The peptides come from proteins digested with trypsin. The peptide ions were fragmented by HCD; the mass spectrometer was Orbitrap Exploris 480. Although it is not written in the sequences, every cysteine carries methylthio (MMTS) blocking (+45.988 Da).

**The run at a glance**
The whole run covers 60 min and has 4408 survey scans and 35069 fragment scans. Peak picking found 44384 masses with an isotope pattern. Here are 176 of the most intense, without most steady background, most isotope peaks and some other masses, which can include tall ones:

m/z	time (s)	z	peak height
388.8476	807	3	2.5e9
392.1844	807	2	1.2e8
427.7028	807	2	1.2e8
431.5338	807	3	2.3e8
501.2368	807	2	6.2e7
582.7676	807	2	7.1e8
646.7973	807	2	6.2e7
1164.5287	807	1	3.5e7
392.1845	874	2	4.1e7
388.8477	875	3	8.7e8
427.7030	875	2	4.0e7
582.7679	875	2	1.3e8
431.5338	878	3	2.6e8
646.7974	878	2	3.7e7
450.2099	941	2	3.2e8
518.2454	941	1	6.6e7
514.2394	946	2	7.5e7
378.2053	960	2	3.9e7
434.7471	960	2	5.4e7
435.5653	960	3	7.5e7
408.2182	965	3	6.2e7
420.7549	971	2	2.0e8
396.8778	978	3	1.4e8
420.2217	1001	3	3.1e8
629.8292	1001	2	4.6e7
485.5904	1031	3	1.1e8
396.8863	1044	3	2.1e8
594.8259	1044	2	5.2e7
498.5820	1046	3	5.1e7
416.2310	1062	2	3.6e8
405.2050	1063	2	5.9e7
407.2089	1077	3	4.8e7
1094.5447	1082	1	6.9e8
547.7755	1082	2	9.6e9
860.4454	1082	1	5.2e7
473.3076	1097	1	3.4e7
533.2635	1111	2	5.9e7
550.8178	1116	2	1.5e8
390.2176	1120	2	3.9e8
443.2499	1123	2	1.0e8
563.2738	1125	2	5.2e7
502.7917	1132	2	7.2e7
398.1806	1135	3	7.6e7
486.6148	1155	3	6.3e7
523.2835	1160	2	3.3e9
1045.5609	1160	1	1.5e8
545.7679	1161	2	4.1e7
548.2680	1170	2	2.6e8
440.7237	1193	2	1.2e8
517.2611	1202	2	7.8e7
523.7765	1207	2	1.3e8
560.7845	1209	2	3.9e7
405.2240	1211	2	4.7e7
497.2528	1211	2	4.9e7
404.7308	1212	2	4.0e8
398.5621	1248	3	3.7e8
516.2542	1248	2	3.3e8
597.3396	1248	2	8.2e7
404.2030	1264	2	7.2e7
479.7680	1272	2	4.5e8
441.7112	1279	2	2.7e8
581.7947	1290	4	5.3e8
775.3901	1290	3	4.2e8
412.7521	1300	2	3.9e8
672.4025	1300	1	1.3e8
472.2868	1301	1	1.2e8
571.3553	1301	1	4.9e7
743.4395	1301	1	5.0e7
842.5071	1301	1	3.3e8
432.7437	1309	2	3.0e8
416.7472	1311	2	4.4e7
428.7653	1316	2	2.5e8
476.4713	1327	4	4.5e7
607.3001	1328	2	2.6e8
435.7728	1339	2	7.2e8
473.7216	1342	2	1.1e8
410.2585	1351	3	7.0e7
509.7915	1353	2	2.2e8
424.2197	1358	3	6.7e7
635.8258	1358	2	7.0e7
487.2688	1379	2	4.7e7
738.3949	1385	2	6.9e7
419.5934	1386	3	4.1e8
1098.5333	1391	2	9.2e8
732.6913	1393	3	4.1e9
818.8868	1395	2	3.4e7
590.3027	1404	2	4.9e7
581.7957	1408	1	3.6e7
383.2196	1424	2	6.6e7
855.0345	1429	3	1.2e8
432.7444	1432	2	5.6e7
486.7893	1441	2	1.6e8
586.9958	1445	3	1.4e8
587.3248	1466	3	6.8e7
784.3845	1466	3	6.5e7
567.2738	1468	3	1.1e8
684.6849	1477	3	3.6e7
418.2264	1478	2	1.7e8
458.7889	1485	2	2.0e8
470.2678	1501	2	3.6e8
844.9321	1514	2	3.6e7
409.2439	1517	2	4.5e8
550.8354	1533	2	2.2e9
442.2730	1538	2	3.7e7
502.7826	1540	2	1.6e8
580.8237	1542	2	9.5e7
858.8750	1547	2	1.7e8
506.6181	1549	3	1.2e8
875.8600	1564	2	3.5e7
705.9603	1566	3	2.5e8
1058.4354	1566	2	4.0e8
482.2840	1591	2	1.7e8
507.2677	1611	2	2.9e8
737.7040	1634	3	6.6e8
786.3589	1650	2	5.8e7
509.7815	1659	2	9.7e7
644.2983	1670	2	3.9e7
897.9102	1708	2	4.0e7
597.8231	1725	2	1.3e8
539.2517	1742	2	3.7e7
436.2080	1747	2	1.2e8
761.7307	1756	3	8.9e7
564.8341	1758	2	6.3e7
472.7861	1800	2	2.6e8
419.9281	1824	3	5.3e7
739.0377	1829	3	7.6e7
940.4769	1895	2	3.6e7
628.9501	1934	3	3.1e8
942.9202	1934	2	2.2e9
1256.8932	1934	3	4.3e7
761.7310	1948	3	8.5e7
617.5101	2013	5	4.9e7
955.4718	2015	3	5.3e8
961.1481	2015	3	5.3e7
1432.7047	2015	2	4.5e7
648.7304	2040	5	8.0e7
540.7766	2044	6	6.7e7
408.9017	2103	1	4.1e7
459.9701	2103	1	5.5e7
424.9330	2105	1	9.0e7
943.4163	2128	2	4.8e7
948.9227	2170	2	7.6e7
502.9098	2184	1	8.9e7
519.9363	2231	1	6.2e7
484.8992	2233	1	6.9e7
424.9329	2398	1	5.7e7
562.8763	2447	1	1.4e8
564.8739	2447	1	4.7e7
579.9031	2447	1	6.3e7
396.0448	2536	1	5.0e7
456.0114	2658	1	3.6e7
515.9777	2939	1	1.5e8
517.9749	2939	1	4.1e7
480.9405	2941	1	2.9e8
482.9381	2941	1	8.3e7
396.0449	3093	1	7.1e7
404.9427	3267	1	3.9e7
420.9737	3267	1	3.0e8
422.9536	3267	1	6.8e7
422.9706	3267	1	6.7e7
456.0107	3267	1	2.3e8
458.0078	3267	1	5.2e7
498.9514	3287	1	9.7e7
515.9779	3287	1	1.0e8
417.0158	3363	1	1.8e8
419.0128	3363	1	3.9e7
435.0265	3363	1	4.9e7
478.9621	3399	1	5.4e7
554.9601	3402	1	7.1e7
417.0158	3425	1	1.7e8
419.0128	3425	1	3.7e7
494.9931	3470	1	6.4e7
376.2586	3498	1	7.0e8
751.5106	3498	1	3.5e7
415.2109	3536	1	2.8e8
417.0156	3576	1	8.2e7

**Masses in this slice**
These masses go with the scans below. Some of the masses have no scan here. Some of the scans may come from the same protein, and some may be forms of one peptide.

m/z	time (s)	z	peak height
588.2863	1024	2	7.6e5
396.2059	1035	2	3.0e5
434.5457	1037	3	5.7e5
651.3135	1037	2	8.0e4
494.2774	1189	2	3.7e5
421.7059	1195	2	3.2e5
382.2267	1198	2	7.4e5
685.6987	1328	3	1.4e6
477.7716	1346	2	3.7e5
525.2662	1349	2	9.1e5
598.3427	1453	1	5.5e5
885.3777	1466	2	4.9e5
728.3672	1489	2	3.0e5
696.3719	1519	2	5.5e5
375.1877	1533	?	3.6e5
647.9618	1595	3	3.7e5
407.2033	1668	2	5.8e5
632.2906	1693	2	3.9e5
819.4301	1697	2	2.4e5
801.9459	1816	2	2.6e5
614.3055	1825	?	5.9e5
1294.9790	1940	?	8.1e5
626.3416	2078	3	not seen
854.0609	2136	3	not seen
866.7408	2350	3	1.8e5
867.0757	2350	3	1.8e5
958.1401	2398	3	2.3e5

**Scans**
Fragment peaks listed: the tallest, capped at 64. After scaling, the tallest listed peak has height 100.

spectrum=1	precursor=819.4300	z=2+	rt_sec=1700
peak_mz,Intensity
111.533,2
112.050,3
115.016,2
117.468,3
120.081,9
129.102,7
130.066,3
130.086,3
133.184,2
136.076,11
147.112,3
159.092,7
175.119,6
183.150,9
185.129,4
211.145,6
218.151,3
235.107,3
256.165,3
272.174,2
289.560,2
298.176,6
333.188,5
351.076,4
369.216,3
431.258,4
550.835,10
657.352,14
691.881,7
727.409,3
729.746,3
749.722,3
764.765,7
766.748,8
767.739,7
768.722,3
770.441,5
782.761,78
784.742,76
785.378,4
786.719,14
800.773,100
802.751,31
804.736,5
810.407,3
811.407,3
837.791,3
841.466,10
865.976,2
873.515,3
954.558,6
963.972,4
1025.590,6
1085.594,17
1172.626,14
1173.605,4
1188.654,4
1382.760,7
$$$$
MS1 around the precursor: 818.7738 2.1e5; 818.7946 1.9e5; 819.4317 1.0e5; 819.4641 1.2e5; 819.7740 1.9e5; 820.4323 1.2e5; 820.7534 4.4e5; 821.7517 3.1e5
Peak assignments: 147.112 is y1 | 218.151 is y2 | 431.258 is y4 | 657.352 is y6 | 770.441 is y7 | 841.466 is y8 | 954.558 is y9 | 1025.590 is y10 | 1188.654 is y11 | 235.107 is b2 | 129.102 is y1-18 | 130.086 is y1-17 | 810.407 is prec-18^2 | 120.081 is imm(F) | 136.076 is imm(Y)
Hits: {"FSNTYALALPENVAK": 0.90}

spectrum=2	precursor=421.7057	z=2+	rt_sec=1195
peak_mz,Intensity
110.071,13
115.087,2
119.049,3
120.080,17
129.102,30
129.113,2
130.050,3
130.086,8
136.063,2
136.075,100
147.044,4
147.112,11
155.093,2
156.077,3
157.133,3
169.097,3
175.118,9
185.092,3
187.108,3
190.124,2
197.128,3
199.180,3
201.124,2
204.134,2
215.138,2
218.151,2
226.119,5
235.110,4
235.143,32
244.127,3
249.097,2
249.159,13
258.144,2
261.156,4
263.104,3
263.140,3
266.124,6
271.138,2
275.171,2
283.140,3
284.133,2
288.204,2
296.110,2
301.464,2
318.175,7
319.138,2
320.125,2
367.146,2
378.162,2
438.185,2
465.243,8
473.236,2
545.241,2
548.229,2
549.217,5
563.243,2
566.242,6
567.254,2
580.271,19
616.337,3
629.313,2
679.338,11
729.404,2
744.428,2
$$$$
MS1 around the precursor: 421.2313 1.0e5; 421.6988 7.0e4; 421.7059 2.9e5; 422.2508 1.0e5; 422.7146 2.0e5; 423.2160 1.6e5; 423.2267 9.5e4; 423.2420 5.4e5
Peak assignments: 147.112 is y1 | 261.156 is y2 | 318.175 is y3 | 465.243 is y4 | 580.271 is y5 | 679.338 is y6 | 263.140 is b2 | 378.162 is b3 | 129.102 is y1-18 | 130.086 is y1-17 | 244.127 is y2-17 | 563.243 is y5-17 | 235.143 is a2 | 263.104 is int(DF) | 319.138 is int(FGN) | 320.125 is int(DFG) | 120.080 is imm(F) | 136.075 is imm(Y)
Hits: {"YVDFGNK": 0.99}

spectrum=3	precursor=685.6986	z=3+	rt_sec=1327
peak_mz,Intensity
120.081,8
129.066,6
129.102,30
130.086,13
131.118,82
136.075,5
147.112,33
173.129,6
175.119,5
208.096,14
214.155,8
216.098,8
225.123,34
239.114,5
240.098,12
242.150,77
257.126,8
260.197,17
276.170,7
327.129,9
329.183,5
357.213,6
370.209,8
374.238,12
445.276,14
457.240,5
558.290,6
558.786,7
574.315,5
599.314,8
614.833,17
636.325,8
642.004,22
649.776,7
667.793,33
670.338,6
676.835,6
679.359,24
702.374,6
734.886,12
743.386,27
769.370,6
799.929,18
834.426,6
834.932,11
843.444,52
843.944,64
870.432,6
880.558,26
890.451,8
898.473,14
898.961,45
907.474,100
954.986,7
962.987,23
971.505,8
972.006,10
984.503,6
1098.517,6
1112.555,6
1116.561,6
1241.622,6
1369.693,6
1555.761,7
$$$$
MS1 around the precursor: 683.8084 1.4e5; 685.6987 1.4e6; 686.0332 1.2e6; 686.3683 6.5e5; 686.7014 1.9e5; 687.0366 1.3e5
Peak assignments: 147.112 is y1 | 260.197 is y2 | 374.238 is y3 | 445.276 is y4 | 574.315 is y5 | 702.374 is y6 | 558.290 is y9^2 | 614.833 is y10^2 | 679.359 is y11^2 | 743.386 is y12^2 | 799.929 is y13^2 | 843.444 is y14^2 | 907.474 is y15^2 | 971.505 is y16^2 | 242.150 is b2 | 370.209 is b3 | 457.240 is b4 | 954.986 is b16^2 | 129.102 is y1-18 | 130.086 is y1-17 | 357.213 is y3-17 | 834.932 is y14-17^2 | 898.473 is y15-18^2 | 898.961 is y15-17^2 | 962.987 is y16-17^2 | 225.123 is b2-17 | 214.155 is a2 | 216.098 is int(QS) | 257.126 is int(QQ) | 329.183 is int(QSL) | 843.944 is y14^2+i | 972.006 is y16^2+i
Hits: {"LQQSLQELREQQEANIK": 0.99}

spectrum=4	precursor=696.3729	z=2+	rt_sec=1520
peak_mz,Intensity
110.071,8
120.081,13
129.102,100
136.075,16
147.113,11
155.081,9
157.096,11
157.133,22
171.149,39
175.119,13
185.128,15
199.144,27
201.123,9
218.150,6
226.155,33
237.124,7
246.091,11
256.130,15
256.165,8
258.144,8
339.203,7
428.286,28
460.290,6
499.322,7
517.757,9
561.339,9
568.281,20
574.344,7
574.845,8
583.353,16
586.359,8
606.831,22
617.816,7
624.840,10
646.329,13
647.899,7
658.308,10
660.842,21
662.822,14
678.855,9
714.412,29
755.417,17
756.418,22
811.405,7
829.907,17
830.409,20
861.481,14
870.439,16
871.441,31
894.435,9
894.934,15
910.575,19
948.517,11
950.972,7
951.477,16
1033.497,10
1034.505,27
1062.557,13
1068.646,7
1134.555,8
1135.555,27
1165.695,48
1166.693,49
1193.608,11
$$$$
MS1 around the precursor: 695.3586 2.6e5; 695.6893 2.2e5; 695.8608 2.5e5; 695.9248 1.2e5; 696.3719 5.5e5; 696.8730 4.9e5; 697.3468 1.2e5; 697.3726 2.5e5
Peak assignments: 147.113 is y1 | 218.150 is y2 | 428.286 is y4 | 499.322 is y5 | 586.359 is y6 | 714.412 is y8 | 861.481 is y9 | 948.517 is y10 | 1062.557 is y11 | 1193.608 is y12 | 199.144 is b2 | 129.102 is y1-18 | 201.123 is y2-17 | 171.149 is a2 | 256.130 is int(SAP) | 120.081 is imm(F)
Hits: {"VVMNSFGASAPLAK": 0.99}

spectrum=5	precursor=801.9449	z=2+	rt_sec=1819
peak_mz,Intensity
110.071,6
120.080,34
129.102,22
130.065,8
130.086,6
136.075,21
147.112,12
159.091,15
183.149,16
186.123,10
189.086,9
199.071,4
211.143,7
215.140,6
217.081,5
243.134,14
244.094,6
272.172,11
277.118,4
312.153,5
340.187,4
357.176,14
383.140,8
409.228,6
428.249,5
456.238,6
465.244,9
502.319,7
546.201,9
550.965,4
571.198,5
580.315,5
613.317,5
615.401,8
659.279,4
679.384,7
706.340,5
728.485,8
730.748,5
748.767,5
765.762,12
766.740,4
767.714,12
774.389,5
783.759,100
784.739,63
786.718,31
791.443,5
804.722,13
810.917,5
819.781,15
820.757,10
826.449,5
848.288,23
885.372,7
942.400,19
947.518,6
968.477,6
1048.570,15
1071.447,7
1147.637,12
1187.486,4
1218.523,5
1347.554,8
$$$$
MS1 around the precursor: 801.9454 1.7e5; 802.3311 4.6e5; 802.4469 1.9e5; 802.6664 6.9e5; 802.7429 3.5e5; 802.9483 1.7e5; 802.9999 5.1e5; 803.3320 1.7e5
Peak assignments: 147.112 is y1 | 465.244 is y4 | 791.443 is y7 | 947.518 is y9 | 1048.570 is y10 | 1147.637 is y11 | 243.134 is b2 | 357.176 is b3 | 456.238 is b4 | 129.102 is y1-18 | 130.086 is y1-17 | 186.123 is y2-18 | 215.140 is a2 | 428.249 is a4 | 120.080 is imm(F)
Hits: {"LENVVTGVNLVFNGK": 0.99}

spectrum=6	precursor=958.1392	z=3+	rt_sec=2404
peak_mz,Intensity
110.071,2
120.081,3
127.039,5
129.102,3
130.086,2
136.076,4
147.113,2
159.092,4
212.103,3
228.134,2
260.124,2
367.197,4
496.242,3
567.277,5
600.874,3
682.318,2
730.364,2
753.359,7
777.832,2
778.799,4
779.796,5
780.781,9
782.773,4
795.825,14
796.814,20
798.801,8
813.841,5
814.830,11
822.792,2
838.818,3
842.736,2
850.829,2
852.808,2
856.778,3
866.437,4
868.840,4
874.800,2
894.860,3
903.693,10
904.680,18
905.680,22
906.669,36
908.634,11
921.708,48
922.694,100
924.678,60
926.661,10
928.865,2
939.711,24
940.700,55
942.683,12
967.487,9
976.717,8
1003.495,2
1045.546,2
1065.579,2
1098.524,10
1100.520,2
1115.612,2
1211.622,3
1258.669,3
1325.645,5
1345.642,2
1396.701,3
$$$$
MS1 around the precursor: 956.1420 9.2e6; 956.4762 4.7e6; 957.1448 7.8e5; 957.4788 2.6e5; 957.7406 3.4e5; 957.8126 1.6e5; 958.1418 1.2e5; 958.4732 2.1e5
Peak assignments: 147.113 is y1 | 367.197 is y3 | 496.242 is y4 | 567.277 is y5 | 753.359 is y6 | 866.437 is y7 | 967.487 is y8 | 1098.524 is y9 | 1211.622 is y10 | 1325.645 is y11 | 1396.701 is y12 | 260.124 is b3 | 730.364 is b8 | 1003.495 is b11 | 129.102 is y1-18 | 130.086 is y1-17 | 1345.642 is b15-18 | 136.076 is imm(Y) | 159.092 is imm(W)
Hits: {"TTGVSGNLSSVGSDTLANLMTLWAEGYK": 0.90}

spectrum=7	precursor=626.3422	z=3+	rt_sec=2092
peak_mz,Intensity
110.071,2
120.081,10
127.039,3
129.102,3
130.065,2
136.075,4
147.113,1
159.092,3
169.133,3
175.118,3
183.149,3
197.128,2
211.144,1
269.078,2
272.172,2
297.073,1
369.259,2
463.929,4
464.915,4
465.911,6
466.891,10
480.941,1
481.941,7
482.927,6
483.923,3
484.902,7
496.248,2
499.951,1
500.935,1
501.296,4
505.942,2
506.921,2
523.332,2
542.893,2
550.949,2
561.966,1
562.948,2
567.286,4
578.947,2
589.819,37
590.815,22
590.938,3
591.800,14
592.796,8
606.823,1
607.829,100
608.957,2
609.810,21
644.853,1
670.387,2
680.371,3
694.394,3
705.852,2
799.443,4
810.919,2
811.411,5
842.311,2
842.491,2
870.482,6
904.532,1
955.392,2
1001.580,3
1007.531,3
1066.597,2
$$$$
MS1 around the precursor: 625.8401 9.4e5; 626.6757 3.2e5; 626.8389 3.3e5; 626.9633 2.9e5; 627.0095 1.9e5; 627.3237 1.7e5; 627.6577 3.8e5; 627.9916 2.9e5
Peak assignments: 175.118 is y1 | 496.248 is y4 | 567.286 is y5 | 680.371 is y6 | 811.411 is y7 | 1007.531 is y9 | 369.259 is b3 | 523.332 is b5 | 799.443 is b7 | 870.482 is b8 | 1066.597 is b10 | 590.815 is b11-17^2 | 120.081 is imm(F) | 136.075 is imm(Y)
Hits: {"RLVPGFEAPVMLAYSAR": 0.99}

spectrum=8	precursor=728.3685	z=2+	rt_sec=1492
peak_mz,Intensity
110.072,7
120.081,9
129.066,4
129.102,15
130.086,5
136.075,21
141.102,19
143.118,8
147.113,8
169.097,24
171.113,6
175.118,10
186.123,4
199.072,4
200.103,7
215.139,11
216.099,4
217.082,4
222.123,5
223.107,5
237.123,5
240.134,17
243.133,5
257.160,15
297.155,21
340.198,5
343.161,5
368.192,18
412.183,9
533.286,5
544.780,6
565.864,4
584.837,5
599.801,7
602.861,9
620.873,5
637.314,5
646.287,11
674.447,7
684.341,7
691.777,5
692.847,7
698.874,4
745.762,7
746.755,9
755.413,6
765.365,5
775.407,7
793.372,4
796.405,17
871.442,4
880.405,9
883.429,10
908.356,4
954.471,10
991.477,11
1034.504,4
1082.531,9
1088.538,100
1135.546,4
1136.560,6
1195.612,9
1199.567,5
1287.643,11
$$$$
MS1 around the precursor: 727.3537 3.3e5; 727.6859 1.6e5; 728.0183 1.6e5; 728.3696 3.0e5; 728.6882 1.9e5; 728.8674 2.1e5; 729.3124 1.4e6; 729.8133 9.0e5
Peak assignments: 175.118 is y1 | 533.286 is y4 | 775.407 is y6 | 991.477 is y8 | 1088.538 is y9 | 544.780 is y9^2 | 1287.643 is y11 | 692.847 is y12^2 | 169.097 is b2 | 240.134 is b3 | 368.192 is b4 | 1199.567 is y10-17 | 599.801 is y10-18^2 | 684.341 is y12-17^2 | 222.123 is b3-18 | 141.102 is a2 | 340.198 is a4 | 199.072 is int(SE-18) | 200.103 is int(AQ) | 215.139 is int(EL-28) | 217.082 is int(SE) | 243.133 is int(EL) | 297.155 is int(PAQ)
Hits: {"APAQPSEELINMR": 0.99}

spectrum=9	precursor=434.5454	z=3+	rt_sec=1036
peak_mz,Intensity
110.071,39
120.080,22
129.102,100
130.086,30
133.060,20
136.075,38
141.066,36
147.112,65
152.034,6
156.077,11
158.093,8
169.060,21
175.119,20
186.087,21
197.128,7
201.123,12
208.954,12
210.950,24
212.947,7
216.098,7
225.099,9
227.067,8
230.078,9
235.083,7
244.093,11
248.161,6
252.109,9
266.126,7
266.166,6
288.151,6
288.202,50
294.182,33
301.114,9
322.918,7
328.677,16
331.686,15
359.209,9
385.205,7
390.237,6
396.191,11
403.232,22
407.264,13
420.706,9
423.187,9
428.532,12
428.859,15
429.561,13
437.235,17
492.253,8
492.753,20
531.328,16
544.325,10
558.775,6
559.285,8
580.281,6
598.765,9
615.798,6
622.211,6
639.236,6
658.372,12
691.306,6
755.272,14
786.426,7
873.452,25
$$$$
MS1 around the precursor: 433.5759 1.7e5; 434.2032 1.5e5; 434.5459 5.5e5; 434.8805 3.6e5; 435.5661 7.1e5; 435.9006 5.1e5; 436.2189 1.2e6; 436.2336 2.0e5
Peak assignments: 147.112 is y1 | 294.182 is y2 | 407.264 is y3 | 544.325 is y4 | 658.372 is y5 | 786.426 is y6 | 873.452 is y7 | 437.235 is y7^2 | 558.775 is y9^2 | 615.798 is y10^2 | 186.087 is b2 | 301.114 is b3 | 129.102 is y1-18 | 130.086 is y1-17 | 390.237 is y3-17 | 385.205 is y6-17^2 | 492.253 is y8-18^2 | 492.753 is y8-17^2 | 169.060 is b2-17 | 158.093 is a2 | 110.071 is imm(H) | 120.080 is imm(F)
Hits: {"ANDQSQNHLFK": 0.99}

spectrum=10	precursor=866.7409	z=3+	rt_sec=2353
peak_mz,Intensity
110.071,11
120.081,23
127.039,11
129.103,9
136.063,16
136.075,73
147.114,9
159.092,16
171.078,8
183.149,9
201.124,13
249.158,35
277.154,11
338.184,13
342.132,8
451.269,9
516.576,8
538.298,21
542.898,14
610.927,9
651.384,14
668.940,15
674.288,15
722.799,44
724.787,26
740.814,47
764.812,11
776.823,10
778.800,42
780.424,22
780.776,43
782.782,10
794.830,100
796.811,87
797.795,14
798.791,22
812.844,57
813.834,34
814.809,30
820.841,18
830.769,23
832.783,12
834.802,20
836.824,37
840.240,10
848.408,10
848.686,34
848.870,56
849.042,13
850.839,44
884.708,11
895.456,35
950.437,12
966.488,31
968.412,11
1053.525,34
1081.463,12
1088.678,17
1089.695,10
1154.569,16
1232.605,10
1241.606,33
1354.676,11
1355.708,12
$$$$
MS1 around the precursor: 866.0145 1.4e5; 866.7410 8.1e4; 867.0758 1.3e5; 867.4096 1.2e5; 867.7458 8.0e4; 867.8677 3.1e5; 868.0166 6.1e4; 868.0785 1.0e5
Peak assignments: 338.184 is y2 | 451.269 is y3 | 538.298 is y4 | 651.384 is y5 | 780.424 is y6 | 895.456 is y7 | 966.488 is y8 | 1053.525 is y9 | 1154.569 is y10 | 1241.606 is y11 | 1354.676 is y12 | 277.154 is b2 | 950.437 is b8 | 249.158 is a2 | 342.132 is int(PED) | 120.081 is imm(F) | 136.075 is imm(Y)
Hits: {"YLPEDAFNYMLSTSADELSIYR": 0.99}

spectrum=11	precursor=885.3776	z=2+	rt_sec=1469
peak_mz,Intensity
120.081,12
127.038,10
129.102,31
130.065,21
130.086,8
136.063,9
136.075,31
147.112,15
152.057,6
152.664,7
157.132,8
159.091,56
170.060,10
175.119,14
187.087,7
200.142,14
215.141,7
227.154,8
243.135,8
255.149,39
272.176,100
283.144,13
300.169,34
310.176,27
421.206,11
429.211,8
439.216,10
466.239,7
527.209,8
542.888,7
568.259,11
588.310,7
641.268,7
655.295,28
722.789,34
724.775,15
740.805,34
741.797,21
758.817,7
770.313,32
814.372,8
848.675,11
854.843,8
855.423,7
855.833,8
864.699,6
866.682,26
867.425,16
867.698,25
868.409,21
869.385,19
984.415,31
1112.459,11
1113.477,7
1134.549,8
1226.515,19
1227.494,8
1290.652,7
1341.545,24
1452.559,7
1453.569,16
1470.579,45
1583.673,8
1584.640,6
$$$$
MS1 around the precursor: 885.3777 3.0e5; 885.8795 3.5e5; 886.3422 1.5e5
Peak assignments: 147.112 is y1 | 310.176 is y2 | 439.216 is y3 | 568.259 is y4 | 655.295 is y5 | 869.385 is y7 | 984.415 is y8 | 1112.459 is y9 | 1226.515 is y10 | 1341.545 is y11 | 1470.579 is y12 | 1583.673 is y13 | 300.169 is b2 | 429.211 is b3 | 129.102 is y1-18 | 130.086 is y1-17 | 421.206 is y3-18 | 1452.559 is y12-18 | 1453.569 is y12-17 | 272.176 is a2 | 243.135 is int(LE) | 136.075 is imm(Y) | 159.091 is imm(W)
Hits: {"WLEDNQDAE[Methyl]SEEYK": 0.85}

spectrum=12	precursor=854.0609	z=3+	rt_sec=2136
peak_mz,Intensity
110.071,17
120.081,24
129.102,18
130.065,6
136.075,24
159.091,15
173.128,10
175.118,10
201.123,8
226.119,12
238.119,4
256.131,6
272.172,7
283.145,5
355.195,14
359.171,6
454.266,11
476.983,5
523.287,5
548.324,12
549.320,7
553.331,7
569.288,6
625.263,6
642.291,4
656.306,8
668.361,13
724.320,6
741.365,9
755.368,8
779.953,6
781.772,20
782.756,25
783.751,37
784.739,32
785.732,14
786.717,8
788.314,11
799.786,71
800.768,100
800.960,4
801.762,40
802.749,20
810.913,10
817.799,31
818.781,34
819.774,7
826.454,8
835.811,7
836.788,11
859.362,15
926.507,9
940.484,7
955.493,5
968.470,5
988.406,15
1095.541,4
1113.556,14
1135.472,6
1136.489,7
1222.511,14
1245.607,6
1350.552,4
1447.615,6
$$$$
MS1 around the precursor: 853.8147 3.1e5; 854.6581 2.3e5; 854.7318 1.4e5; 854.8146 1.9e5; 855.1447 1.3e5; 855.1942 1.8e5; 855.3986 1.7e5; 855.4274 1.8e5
Peak assignments: 175.118 is y1 | 625.263 is y5 | 788.314 is y6 | 859.362 is y7 | 988.406 is y8 | 1135.472 is y9 | 1222.511 is y10 | 1350.552 is y11 | 1447.615 is y12 | 724.320 is y12^2 | 642.291 is b5 | 741.365 is b6 | 955.493 is b8 | 1113.556 is b10 | 968.470 is b17^2 | 1095.541 is b10-18 | 238.119 is int(GTP-18) | 256.131 is int(GTP) | 120.081 is imm(F) | 136.075 is imm(Y) | 159.091 is imm(W)
Hits: {"KPDDWVITGTPQSFEAYACMVR": 0.99}

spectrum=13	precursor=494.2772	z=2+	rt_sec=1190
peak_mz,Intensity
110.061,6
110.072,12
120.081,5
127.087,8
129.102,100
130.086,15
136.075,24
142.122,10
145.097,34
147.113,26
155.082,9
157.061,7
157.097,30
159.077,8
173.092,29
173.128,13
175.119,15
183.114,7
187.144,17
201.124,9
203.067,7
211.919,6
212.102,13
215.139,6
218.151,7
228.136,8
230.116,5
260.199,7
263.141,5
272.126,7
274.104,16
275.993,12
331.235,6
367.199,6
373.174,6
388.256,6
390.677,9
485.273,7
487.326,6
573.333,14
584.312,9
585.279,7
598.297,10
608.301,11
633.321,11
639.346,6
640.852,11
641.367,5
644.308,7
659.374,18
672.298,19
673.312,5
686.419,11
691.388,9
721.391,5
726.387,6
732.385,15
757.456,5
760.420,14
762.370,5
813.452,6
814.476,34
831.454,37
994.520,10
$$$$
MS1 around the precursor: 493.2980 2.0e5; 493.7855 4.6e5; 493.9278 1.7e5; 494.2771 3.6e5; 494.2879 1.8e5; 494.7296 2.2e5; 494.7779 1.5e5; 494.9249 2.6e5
Peak assignments: 147.113 is y1 | 218.151 is y2 | 331.235 is y3 | 388.256 is y4 | 487.326 is y5 | 659.374 is y7 | 760.420 is y8 | 831.454 is y9 | 157.097 is b2 | 228.136 is b3 | 130.086 is y1-17 | 201.124 is y2-17 | 641.367 is y7-18 | 813.452 is y9-18 | 129.102 is a2 | 485.273 is prec-18^2 | 272.126 is int(GDV) | 274.104 is int(TGD) | 373.174 is int(TGDV)
Hits: {"GVATGDVGIAK": 0.99}
Further peaks fit a co-eluting peptide: ATGALNQALK [z=2] - 173.092 is b2 | 230.116 is b3 | 260.199 is y2 | 573.333 is y5 | 686.419 is y6 | 757.456 is y7 | 814.476 is y8

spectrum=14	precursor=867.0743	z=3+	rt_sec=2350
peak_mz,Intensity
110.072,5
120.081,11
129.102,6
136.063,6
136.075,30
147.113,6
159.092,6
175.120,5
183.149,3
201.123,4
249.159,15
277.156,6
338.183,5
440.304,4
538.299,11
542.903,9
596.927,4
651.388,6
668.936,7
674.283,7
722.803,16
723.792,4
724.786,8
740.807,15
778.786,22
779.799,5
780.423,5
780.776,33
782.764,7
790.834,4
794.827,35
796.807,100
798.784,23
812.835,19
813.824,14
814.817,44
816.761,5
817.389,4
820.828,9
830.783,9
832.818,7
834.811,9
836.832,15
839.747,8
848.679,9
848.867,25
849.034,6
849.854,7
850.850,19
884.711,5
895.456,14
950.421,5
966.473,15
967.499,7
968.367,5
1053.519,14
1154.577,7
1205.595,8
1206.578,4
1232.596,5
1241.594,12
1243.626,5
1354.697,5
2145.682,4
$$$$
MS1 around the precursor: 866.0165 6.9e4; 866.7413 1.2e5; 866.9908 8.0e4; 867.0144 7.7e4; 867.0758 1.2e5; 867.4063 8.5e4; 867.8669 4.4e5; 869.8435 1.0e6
Peak assignments: 175.120 is y1 | 338.183 is y2 | 538.299 is y4 | 651.388 is y5 | 780.423 is y6 | 895.456 is y7 | 966.473 is y8 | 1053.519 is y9 | 1154.577 is y10 | 1241.594 is y11 | 1354.697 is y12 | 277.156 is b2 | 950.421 is b8 | 249.159 is a2 | 674.283 is int(PEDAFN) | 120.081 is imm(F) | 136.075 is imm(Y)
Hits: {"YLPEDAFNYMLSTSADELSIYR as its M+1 isotope": 0.99}

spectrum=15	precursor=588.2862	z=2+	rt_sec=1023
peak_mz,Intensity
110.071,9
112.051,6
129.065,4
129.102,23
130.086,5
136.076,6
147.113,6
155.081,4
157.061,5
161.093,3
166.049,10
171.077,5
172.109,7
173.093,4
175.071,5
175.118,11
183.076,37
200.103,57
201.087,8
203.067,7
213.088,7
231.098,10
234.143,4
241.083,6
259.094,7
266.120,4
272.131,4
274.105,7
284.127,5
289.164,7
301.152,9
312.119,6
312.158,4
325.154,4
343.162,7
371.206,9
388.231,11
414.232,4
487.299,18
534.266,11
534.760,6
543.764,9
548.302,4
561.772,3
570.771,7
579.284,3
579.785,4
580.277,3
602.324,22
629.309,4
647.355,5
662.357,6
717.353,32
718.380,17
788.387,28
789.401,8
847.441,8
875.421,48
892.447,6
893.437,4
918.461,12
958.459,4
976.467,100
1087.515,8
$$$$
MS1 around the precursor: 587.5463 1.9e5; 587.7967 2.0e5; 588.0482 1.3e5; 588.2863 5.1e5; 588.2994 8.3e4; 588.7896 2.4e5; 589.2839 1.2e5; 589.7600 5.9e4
Peak assignments: 175.118 is y1 | 289.164 is y2 | 388.231 is y3 | 487.299 is y4 | 602.324 is y5 | 717.353 is y6 | 788.387 is y7 | 875.421 is y8 | 976.467 is y9 | 200.103 is b2 | 301.152 is b3 | 371.206 is y3-17 | 958.459 is y9-18 | 543.764 is y10-18^2 | 183.076 is b2-17 | 284.127 is b3-17 | 172.109 is a2 | 579.284 is prec-18^2 | 274.105 is int(SAD) | 579.785 is prec-18^2+i
Hits: {"AQTSADDVVNR": 0.99}

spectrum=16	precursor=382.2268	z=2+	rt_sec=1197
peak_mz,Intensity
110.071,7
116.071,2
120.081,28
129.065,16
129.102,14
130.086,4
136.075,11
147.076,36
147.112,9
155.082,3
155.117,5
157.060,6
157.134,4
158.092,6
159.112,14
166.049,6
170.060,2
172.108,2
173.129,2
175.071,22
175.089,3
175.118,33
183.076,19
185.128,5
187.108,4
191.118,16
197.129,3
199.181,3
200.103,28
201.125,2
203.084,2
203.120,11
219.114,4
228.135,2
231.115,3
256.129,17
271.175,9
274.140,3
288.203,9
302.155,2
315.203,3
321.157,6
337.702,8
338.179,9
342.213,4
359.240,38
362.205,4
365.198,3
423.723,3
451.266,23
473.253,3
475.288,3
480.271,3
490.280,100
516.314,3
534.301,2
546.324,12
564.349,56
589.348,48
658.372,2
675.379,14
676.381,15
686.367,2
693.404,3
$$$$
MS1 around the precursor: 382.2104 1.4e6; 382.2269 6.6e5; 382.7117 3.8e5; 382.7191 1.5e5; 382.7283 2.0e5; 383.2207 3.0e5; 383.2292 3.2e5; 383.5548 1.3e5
Peak assignments: 175.118 is y1 | 338.179 is y2 | 451.266 is y3 | 564.349 is y4 | 200.103 is b3 | 158.092 is y1-17 | 321.157 is y2-17 | 675.379 is y6-17 | 172.108 is a3 | 136.075 is imm(Y)
Hits: {"AAGILYR": 0.85}

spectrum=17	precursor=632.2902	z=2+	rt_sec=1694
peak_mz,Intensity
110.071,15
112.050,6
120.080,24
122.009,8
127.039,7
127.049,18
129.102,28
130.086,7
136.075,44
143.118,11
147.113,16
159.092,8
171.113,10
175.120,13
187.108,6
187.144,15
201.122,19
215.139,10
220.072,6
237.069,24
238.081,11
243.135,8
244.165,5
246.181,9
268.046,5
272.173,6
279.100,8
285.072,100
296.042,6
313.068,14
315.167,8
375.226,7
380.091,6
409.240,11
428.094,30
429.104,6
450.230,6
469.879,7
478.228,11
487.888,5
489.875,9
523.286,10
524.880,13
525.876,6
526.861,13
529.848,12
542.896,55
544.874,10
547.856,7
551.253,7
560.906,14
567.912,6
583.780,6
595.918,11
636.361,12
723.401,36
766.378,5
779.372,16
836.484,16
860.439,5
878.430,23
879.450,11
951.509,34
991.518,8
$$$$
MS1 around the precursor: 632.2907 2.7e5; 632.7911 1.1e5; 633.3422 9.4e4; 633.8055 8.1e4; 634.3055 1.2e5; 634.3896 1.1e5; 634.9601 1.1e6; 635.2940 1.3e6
Peak assignments: 147.113 is y1 | 246.181 is y2 | 409.240 is y3 | 523.286 is y4 | 636.361 is y5 | 723.401 is y6 | 836.484 is y7 | 951.509 is y8 | 313.068 is b2 | 428.094 is b3 | 129.102 is y1-18 | 130.086 is y1-17 | 122.009 is a1 | 285.072 is a2 | 315.167 is int(SLN) | 478.228 is int(SLNY) | 136.075 is imm(Y)
Hits: {"CYDISLNYVK": 0.99}

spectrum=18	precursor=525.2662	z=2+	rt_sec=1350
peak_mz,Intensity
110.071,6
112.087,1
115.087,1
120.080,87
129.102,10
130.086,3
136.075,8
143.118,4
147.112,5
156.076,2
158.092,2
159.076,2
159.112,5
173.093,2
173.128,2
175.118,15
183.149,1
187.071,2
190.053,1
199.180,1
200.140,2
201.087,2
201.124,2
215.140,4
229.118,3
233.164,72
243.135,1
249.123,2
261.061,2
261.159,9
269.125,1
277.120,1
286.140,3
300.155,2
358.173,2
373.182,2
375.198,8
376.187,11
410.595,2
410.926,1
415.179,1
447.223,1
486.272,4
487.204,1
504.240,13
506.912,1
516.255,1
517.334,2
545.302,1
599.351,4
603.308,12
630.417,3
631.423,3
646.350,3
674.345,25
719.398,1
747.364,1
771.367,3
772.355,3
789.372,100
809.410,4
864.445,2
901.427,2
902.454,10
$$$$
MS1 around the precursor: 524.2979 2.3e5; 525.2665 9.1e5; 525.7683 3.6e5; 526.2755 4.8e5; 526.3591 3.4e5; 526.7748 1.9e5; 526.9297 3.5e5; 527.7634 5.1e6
Peak assignments: 175.118 is y1 | 375.198 is y3 | 504.240 is y4 | 603.308 is y5 | 674.345 is y6 | 789.372 is y7 | 902.454 is y8 | 261.159 is b2 | 376.187 is b3 | 447.223 is b4 | 158.092 is y1-17 | 771.367 is y7-18 | 358.173 is b3-18 | 233.164 is a2 | 516.255 is prec-18^2 | 159.076 is int(DA-28) | 173.093 is int(EA-28) | 187.071 is int(DA) | 201.087 is int(EA) | 201.124 is int(ID-28) | 229.118 is int(ID) | 286.140 is int(DAV) | 300.155 is int(IDA) | 415.179 is int(DAVE) | 112.087 is imm(R-17) | 120.080 is imm(F)
Hits: {"FIDAVEAER": 0.99}

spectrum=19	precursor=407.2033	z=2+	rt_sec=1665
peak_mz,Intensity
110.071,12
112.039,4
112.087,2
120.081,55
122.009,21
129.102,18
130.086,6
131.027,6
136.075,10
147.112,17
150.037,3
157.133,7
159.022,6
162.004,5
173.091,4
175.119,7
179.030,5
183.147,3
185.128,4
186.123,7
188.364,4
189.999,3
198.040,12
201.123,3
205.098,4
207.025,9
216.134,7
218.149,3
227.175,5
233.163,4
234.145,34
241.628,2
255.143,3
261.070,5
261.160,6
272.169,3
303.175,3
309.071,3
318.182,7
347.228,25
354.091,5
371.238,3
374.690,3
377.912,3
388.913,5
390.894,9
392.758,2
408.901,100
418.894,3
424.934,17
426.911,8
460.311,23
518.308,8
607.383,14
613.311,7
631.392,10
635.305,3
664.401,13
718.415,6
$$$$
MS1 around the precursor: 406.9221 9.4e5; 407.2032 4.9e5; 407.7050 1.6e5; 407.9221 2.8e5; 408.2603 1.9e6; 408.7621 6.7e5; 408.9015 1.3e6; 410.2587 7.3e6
Peak assignments: 147.112 is y1 | 234.145 is y2 | 347.228 is y3 | 460.311 is y4 | 607.383 is y5 | 664.401 is y6 | 207.025 is b2 | 354.091 is b3 | 129.102 is y1-18 | 130.086 is y1-17 | 216.134 is y2-18 | 122.009 is a1 | 179.030 is a2 | 318.182 is int(GFL) | 120.081 is imm(F)
Hits: {"CGFLLSK": 0.99}

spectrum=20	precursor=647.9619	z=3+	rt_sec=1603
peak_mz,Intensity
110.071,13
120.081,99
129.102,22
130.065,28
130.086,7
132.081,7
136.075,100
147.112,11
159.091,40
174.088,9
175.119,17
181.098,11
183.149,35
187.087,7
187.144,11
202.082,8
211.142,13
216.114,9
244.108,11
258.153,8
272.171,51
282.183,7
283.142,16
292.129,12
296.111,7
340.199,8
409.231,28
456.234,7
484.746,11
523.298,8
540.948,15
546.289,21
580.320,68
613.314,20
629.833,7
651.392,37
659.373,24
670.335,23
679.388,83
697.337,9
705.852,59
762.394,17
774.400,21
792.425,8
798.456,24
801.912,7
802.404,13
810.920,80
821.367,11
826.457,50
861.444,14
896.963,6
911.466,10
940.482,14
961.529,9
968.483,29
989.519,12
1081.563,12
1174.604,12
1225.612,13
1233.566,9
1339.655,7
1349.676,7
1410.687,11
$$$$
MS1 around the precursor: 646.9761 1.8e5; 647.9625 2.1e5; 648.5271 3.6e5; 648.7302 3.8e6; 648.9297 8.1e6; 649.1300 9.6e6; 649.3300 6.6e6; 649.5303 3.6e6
Peak assignments: 147.112 is y1 | 296.111 is y2 | 1233.566 is y10 | 821.367 is y14^2 | 202.082 is b2 | 129.102 is y1-18 | 130.086 is y1-17 | 283.142 is b3-18 | 174.088 is a2 | 120.081 is imm(F) | 136.075 is imm(Y)
Hits: {"NSVSGTYGYFKEEALCK": 0.90}

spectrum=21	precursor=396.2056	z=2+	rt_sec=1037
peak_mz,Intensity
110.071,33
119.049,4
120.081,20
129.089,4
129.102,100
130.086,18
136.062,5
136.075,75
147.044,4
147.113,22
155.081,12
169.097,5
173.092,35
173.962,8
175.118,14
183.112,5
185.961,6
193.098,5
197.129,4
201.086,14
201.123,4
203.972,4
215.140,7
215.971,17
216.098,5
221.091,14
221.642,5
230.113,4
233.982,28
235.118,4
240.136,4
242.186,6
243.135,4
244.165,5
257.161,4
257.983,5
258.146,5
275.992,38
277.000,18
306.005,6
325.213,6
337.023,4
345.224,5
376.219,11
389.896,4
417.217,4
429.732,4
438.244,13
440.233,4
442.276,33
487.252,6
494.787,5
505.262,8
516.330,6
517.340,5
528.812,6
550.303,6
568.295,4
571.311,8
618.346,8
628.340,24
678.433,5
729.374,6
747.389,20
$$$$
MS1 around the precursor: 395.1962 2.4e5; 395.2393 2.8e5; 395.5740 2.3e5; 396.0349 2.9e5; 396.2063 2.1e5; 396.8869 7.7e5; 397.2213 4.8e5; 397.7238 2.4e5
Peak assignments: 175.118 is y1 | 345.224 is y3 | 442.276 is y4 | 221.642 is y4^2 | 628.340 is y6 | 221.091 is b2 | 257.161 is y2-17 | 193.098 is a2 | 136.075 is imm(Y)
Hits: {"YGEPAVR": 0.95}
Further peaks fit a co-eluting peptide: AELKEIETQK [z=3] - 147.113 is y1 | 201.086 is b2 | 376.219 is y3 | 505.262 is y4 | 571.311 is b5 | 618.346 is y5 | 747.389 is y6

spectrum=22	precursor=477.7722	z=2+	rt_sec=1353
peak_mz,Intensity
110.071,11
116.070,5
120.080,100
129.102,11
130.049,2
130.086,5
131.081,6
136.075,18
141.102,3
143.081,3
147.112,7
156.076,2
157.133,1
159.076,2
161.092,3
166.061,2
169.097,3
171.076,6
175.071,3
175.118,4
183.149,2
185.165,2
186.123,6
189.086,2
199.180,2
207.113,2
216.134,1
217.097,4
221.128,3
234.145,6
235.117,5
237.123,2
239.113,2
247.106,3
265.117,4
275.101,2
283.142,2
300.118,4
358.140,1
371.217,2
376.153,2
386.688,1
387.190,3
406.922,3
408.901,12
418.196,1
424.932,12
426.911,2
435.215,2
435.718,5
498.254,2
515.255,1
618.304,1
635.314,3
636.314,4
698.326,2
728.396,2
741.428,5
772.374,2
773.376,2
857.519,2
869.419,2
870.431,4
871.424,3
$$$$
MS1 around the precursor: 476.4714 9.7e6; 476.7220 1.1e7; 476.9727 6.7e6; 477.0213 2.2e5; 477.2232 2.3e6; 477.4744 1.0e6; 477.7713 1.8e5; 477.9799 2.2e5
Peak assignments: -
Hits: no reliable match

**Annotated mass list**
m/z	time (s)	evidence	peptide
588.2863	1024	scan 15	AQTSADDVVNR
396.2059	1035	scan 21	YGEPAVR
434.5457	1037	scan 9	ANDQSQNHLFK
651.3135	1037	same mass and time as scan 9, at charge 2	ANDQSQNHLFK
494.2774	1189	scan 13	GVATGDVGIAK
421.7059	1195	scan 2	YVDFGNK
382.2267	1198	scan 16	AAGILYR
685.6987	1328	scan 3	LQQSLQELREQQEANIK
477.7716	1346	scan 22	unknown
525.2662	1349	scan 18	FIDAVEAER
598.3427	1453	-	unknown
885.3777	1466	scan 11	WLEDNQDAE[Methyl]SEEYK
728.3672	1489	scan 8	APAQPSEELINMR
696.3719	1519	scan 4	VVMNSFGASAPLAK
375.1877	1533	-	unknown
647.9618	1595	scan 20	NSVSGTYGYFKEEALCK
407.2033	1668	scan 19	CGFLLSK
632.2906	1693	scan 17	CYDISLNYVK
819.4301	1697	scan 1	FSNTYALALPENVAK
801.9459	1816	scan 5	LENVVTGVNLVFNGK
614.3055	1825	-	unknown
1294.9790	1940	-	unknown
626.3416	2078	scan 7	RLVPGFEAPVMLAYSAR
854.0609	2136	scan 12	KPDDWVITGTPQSFEAYACMVR
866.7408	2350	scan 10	YLPEDAFNYMLSTSADELSIYR
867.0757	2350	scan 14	YLPEDAFNYMLSTSADELSIYR as its M+1 isotope
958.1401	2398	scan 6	TTGVSGNLSSVGSDTLANLMTLWAEGYK